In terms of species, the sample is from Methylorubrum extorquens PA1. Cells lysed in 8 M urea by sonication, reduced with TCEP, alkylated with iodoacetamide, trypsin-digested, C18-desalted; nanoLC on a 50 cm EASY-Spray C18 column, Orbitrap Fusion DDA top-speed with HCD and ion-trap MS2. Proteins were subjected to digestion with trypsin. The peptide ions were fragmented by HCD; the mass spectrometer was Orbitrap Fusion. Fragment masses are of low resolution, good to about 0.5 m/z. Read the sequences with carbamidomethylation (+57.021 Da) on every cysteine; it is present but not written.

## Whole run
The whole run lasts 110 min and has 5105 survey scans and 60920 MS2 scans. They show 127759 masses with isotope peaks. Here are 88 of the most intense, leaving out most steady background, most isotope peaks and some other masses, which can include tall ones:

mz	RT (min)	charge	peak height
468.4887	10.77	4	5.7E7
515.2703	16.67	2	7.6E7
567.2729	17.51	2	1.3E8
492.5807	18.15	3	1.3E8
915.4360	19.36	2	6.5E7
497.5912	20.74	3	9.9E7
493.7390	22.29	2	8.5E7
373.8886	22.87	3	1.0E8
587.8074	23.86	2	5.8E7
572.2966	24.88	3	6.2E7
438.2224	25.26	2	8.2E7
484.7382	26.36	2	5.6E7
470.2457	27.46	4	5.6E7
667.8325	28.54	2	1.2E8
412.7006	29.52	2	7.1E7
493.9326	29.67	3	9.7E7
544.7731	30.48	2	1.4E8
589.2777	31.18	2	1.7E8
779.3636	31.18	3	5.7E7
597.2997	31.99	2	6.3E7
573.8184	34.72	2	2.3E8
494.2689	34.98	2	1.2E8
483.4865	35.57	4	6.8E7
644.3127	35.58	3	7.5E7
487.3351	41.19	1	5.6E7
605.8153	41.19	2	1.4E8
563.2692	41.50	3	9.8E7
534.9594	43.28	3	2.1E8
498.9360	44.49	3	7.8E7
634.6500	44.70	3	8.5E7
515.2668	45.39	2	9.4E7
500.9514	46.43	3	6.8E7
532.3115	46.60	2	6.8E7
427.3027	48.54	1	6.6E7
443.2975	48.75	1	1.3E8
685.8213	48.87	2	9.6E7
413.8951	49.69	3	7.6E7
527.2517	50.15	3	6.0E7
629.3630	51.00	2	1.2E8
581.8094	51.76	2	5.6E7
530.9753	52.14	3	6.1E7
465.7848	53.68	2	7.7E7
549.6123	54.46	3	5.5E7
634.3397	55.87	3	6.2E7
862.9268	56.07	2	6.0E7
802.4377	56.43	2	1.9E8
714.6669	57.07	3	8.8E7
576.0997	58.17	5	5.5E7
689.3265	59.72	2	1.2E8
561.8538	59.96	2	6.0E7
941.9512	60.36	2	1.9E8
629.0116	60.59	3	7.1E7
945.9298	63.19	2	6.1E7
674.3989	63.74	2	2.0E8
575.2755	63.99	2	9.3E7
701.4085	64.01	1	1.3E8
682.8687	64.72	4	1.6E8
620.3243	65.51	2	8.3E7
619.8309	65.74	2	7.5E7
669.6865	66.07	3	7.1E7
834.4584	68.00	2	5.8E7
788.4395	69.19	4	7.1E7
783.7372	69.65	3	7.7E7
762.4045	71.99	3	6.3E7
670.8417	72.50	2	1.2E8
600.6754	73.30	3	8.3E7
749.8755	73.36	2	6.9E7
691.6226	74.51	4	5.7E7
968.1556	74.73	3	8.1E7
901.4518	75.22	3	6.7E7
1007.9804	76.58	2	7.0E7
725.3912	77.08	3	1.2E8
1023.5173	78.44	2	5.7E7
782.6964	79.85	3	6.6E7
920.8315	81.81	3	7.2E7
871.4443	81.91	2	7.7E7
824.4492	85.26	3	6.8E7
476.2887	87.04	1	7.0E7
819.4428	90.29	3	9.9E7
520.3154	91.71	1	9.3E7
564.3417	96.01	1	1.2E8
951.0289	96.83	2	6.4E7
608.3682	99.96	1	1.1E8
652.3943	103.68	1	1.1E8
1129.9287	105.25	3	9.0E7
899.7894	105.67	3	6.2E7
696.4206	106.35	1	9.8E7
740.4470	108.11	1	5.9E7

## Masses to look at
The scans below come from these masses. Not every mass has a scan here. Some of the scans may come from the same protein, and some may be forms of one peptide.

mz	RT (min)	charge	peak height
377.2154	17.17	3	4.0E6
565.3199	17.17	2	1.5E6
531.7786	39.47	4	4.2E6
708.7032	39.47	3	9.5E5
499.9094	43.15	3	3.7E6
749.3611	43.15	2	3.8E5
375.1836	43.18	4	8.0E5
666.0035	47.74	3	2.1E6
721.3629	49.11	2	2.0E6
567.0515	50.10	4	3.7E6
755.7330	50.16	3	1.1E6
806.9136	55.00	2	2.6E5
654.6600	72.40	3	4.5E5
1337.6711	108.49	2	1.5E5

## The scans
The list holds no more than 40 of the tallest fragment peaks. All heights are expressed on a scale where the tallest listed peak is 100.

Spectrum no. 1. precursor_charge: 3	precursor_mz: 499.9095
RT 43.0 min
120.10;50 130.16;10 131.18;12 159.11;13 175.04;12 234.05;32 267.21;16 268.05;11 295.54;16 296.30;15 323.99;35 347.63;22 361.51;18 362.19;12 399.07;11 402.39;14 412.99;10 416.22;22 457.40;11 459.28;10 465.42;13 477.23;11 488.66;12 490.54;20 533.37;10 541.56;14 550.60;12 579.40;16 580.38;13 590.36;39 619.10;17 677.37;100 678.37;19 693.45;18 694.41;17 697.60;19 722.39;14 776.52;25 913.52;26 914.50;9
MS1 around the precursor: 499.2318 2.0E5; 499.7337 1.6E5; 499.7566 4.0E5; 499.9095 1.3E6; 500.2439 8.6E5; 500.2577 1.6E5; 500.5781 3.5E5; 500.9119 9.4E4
Identified fragments: 175.04: y1 | 533.37: y4 | 267.21: y4²⁺ | 590.36: y5 | 677.37: y6 | 776.52: y7 | 913.52: y8 | 457.40: y8²⁺ | 550.60: y9²⁺ | 619.10: y10²⁺ | 412.99: y10³⁺ | 722.39: b5 | 402.39: b6-H2O²⁺ | 234.05: a2 | 120.10: imm. F | 159.11: imm. W | 678.37: y6 M+1 | 914.50: y8 M+1
Best match: NFHWHVSGPNFR 99%
Source protein: DNA starvation/stationary phase protection protein (KEC54_27210, A0A1P8QMF8, Methylorubrum extorquens)

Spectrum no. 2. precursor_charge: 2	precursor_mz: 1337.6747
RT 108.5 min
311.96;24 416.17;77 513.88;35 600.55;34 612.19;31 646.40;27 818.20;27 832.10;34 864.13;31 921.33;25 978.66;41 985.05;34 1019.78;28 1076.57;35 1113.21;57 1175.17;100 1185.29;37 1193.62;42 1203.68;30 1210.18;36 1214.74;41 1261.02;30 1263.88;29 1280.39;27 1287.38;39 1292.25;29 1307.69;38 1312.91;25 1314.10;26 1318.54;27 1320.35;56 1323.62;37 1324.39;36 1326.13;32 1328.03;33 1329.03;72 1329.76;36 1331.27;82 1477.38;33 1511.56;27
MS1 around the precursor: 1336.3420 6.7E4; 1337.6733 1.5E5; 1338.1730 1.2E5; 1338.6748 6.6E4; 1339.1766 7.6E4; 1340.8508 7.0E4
Identified fragments: 646.40: y6 | 1203.68: y11 | 1280.39: y22²⁺ | 416.17: b3 | 1214.74: b10 | 1329.03: precursor-H2O²⁺
Best match: DYHLLLDEQSEQIFAIIDAVGER 90%
Source protein: DNA starvation/stationary phase protection protein (KEC54_27210, A0A1P8QMF8, Methylorubrum extorquens)

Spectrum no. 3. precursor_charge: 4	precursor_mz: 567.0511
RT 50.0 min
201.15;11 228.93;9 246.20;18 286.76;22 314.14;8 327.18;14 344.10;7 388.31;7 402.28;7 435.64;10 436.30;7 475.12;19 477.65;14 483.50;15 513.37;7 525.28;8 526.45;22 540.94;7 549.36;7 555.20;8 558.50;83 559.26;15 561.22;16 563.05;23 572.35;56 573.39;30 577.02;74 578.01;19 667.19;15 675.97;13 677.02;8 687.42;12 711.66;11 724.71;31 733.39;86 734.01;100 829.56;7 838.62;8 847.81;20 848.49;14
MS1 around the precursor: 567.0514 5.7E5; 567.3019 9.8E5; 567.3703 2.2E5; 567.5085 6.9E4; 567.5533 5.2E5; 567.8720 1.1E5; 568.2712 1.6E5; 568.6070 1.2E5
Identified fragments: 246.20: y2 | 475.12: y4 | 572.35: y5 | 286.76: y5²⁺ | 687.42: y6 | 526.45: b9²⁺ | 577.02: b10²⁺ | 675.97: b12²⁺ | 733.39: b13²⁺ | 667.19: b12-H2O²⁺ | 724.71: b13-H2O²⁺ | 838.62: b15-H2O²⁺
Best match: LRVPSDRLNTPTDLDPNDVK 90%
Source protein: DNA starvation/stationary phase protection protein (KEC54_27210, A0A1P8QMF8, Methylorubrum extorquens)

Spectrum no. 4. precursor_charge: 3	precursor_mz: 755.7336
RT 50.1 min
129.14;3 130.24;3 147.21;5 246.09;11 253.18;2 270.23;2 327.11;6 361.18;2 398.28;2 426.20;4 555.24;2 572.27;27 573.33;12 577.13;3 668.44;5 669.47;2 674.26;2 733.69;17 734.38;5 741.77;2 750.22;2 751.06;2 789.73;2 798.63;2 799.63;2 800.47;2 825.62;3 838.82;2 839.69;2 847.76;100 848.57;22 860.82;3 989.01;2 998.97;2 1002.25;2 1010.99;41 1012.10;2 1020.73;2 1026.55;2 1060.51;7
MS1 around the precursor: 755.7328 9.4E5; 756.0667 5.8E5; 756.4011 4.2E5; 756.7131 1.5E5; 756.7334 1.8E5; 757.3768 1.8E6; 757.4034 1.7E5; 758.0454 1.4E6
The same neutral mass as scan 3, in a different charge state and at about the same time. Recurring here: that scan's b10²⁺, b13²⁺, y2 and y5.
Identified fragments: 147.21: y1 | 246.09: y2 | 572.27: y5 | 668.44: b6 | 577.13: b10²⁺ | 733.69: b13²⁺ | 847.76: b15²⁺ | 1010.99: b18²⁺ | 1060.51: b19²⁺ | 129.14: y1-H2O | 253.18: b2-NH3 | 573.33: y5 M+1 | 669.47: b6 M+1
Best match: LRVPSDRLNTPTDLDPNDVK 90%
Source protein: DNA starvation/stationary phase protection protein (KEC54_27210, A0A1P8QMF8, Methylorubrum extorquens)

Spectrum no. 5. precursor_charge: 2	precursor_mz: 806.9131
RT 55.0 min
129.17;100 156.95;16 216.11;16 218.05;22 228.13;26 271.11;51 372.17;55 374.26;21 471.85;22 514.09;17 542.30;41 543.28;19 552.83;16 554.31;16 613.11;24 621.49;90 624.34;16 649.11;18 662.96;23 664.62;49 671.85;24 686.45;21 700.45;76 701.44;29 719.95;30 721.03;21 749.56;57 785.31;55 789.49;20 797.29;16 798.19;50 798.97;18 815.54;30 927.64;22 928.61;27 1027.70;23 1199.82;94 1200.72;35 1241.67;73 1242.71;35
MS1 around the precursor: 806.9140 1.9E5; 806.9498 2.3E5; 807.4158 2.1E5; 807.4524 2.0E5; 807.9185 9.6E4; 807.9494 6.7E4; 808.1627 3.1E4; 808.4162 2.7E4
Identified fragments: 374.26: y3 | 700.45: y6 | 815.54: y7 | 928.61: y8 | 1241.67: y11 | 621.49: y11²⁺ | 671.85: y12²⁺ | 156.95: b1 | 271.11: b2 | 372.17: b3 | 662.96: y12-H2O²⁺ | 719.95: y13-H2O²⁺ | 129.17: a1 | 542.30: a5 | 798.19: precursor-H2O²⁺ | 701.44: y6 M+1 | 1242.71: y11 M+1
Best match: [Carbamyl]-LNTPTDLDPNDVKK 85%
Source protein: DNA starvation/stationary phase protection protein (KEC54_27210, A0A1P8QMF8, Methylorubrum extorquens)

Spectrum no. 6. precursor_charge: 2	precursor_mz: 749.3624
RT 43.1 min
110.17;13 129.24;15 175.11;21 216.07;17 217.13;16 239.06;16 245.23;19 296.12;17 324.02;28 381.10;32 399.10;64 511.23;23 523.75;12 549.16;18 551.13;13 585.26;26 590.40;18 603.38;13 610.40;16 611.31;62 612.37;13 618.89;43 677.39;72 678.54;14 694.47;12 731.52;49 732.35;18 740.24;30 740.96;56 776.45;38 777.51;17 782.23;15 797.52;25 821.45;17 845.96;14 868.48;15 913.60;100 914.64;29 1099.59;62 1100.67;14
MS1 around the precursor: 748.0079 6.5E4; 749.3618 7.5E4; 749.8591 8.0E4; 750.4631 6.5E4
Same neutral mass as scan 1, at another charge and at about the same time. Shared peaks include that scan's y1, y5, y6, y7, y8 and y10²⁺.
Identified fragments: 175.11: y1 | 590.40: y5 | 677.39: y6 | 776.45: y7 | 913.60: y8 | 1099.59: y9 | 618.89: y10²⁺ | 399.10: b3 | 585.26: b4 | 821.45: b6 | 245.23: b2-NH3 | 740.24: precursor-H2O²⁺ | 110.17: imm. H | 678.54: y6 M+1 | 777.51: y7 M+1 | 914.64: y8 M+1 | 1100.67: y9 M+1
Best match: NFHWHVSGPNFR 99%
Source protein: DNA starvation/stationary phase protection protein (KEC54_27210, A0A1P8QMF8, Methylorubrum extorquens)

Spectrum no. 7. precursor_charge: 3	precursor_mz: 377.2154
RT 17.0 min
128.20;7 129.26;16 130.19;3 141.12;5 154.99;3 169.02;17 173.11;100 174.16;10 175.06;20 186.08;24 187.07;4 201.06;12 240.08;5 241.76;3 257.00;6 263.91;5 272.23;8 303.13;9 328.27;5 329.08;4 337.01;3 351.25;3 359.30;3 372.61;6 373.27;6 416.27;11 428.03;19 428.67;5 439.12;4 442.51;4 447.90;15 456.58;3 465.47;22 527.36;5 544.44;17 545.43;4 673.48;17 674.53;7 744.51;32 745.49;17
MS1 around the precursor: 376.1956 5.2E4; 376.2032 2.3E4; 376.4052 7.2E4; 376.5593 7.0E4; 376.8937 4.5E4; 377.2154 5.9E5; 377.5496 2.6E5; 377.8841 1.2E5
Identified fragments: 175.06: y1 | 303.13: y2 | 416.27: y3 | 544.44: y4 | 673.48: y5 | 744.51: y6 | 372.61: y6²⁺ | 465.47: y8²⁺ | 201.06: b2 | 527.36: y4-NH3 | 240.08: b3-H2O | 173.11: a2 | 545.43: y4 M+1 | 674.53: y5 M+1 | 745.49: y6 M+1
Best match: SLGQAEQLKR 99%
Source protein: DNA starvation/stationary phase protection protein (KEC54_27210, A0A1P8QMF8, Methylorubrum extorquens)

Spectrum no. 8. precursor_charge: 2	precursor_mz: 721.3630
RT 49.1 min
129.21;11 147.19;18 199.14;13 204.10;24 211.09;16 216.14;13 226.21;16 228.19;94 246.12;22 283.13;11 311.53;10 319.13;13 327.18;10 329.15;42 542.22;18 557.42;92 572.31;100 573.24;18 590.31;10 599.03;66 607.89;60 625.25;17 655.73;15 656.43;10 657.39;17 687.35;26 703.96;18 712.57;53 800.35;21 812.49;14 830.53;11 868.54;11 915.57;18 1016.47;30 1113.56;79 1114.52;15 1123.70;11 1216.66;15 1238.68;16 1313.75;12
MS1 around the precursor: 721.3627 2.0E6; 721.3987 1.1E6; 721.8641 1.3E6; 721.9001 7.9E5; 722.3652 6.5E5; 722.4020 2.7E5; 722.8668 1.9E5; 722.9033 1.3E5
Compared with scan 3, the neutral mass is about 823.46 Da lighter. Recurring here: that scan's y2, y5 and y6.
Identified fragments: 147.19: y1 | 246.12: y2 | 572.31: y5 | 687.35: y6 | 800.35: y7 | 915.57: y8 | 1016.47: y9 | 1113.56: y10 | 557.42: y10²⁺ | 607.89: y11²⁺ | 228.19: b2 | 329.15: b3 | 129.21: y1-H2O | 599.03: y11-H2O²⁺ | 211.09: b2-NH3 | 625.25: b6-NH3 | 712.57: precursor-H2O²⁺ | 573.24: y5 M+1 | 1114.52: y10 M+1
Best match: LNTPTDLDPNDVK 99%
Source protein: DNA starvation/stationary phase protection protein (KEC54_27210, A0A1P8QMF8, Methylorubrum extorquens)

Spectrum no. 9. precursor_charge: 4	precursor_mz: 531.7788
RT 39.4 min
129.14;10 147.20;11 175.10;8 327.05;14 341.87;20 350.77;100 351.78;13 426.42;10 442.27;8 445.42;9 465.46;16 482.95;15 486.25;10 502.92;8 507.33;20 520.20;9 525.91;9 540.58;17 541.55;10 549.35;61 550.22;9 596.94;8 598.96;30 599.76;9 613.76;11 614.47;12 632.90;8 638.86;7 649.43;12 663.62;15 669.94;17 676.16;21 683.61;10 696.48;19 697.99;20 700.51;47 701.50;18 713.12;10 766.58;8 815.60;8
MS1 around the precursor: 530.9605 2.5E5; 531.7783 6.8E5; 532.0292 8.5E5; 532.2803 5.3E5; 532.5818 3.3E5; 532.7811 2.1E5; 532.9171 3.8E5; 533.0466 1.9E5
Identified fragments: 147.20: y1 | 700.51: y6 | 350.77: y6²⁺ | 815.60: y7 | 614.47: y16³⁺ | 598.96: b11²⁺ | 713.12: b13²⁺ | 129.14: y1-H2O | 701.50: y6 M+1
Best match: VPSDRLNTPTDLDPNDVKK 99%
Source protein: DNA starvation/stationary phase protection protein (KEC54_27210, A0A1P8QMF8, Methylorubrum extorquens)

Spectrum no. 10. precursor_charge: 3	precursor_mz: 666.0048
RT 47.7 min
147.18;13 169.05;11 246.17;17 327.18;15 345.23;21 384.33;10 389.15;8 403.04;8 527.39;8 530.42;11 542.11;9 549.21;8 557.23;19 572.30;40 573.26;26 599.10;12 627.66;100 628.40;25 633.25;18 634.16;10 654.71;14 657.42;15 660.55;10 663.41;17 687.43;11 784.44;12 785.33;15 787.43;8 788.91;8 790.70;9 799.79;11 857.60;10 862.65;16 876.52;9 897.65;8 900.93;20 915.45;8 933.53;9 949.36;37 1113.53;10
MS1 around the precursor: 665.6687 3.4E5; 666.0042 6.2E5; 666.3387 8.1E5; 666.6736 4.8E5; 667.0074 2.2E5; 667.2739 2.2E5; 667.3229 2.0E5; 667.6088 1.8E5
Compared with scan 9, this peptide measures about 128.09 Da lighter. The peaks in common include that scan's y1. Shifted by that mass: scan 9's y6 to 572.30 (y5 here), y7 to 687.43 (y6 here).
Identified fragments: 147.18: y1 | 246.17: y2 | 572.30: y5 | 687.43: y6 | 915.45: y8 | 1113.53: y10 | 557.23: y10²⁺ | 799.79: y14²⁺ | 900.93: y16²⁺ | 949.36: y17²⁺ | 633.25: y17³⁺ | 897.65: y8-H2O | 169.05: a2 | 599.10: b11²⁺ or y11-H2O²⁺
Best match: VPSDRLNTPTDLDPNDVK 99%
Source protein: DNA starvation/stationary phase protection protein (KEC54_27210, A0A1P8QMF8, Methylorubrum extorquens)

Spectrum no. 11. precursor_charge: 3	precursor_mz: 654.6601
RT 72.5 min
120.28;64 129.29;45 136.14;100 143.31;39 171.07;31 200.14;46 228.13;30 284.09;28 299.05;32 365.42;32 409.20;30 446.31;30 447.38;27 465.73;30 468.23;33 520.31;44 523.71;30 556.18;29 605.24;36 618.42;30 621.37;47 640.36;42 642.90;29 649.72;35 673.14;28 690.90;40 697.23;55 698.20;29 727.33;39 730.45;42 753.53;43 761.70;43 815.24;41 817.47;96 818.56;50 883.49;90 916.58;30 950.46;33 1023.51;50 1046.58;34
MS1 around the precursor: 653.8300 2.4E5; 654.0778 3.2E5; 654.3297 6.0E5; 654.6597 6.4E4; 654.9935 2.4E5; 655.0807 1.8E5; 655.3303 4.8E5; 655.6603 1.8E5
Identified fragments: 520.31: y4 | 730.45: y6 | 817.47: y7 | 916.58: y8 | 690.90: y12²⁺ | 468.23: b4 | 697.23: b6 | 883.49: b8 | 1046.58: b9 | 523.71: b9²⁺ | 228.13: a2 | 136.14: imm. Y | 698.20: b6 M+1 | 818.56: y7 M+1
Best match: RVPDNN[Deamidated]ADYVSPLEMLK 65%; RVPDN[Deamidated]NADYVSPLEMLK 30%
Source protein: DNA starvation/stationary phase protection protein (KEC54_27210, A0A1P8QMF8, Methylorubrum extorquens)

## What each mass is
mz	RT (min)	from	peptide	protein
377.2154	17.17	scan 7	SLGQAEQLKR	DNA starvation/stationary phase protection protein (A0A1P8QMF8)
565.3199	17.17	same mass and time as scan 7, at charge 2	SLGQAEQLKR	DNA starvation/stationary phase protection protein (A0A1P8QMF8)
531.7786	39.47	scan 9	VPSDRLNTPTDLDPNDVKK	DNA starvation/stationary phase protection protein (A0A1P8QMF8)
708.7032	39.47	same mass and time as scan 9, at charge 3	VPSDRLNTPTDLDPNDVKK	DNA starvation/stationary phase protection protein (A0A1P8QMF8)
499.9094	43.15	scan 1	NFHWHVSGPNFR	DNA starvation/stationary phase protection protein (A0A1P8QMF8)
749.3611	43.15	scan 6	NFHWHVSGPNFR	DNA starvation/stationary phase protection protein (A0A1P8QMF8)
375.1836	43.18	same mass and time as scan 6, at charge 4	NFHWHVSGPNFR	DNA starvation/stationary phase protection protein (A0A1P8QMF8)
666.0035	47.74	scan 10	VPSDRLNTPTDLDPNDVK	DNA starvation/stationary phase protection protein (A0A1P8QMF8)
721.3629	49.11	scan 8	LNTPTDLDPNDVK	DNA starvation/stationary phase protection protein (A0A1P8QMF8)
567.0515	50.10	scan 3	LRVPSDRLNTPTDLDPNDVK	DNA starvation/stationary phase protection protein (A0A1P8QMF8)
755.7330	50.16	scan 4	LRVPSDRLNTPTDLDPNDVK	DNA starvation/stationary phase protection protein (A0A1P8QMF8)
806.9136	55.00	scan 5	[Carbamyl]-LNTPTDLDPNDVKK	DNA starvation/stationary phase protection protein (A0A1P8QMF8)
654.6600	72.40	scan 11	RVPDNN[Deamidated]ADYVSPLEMLK (site uncertain)	DNA starvation/stationary phase protection protein (A0A1P8QMF8)
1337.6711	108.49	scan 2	DYHLLLDEQSEQIFAIIDAVGER	DNA starvation/stationary phase protection protein (A0A1P8QMF8)

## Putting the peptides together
- Scans 1, 2, 3, 4, 5, 6, 7, 8, 9, 10 and 11: 9 peptides of DNA starvation/stationary phase protection protein (KEC54_27210, A0A1P8QMF8, Methylorubrum extorquens). These scans cover residues 6-26, 47-81 and 92-117 of its 175 residues.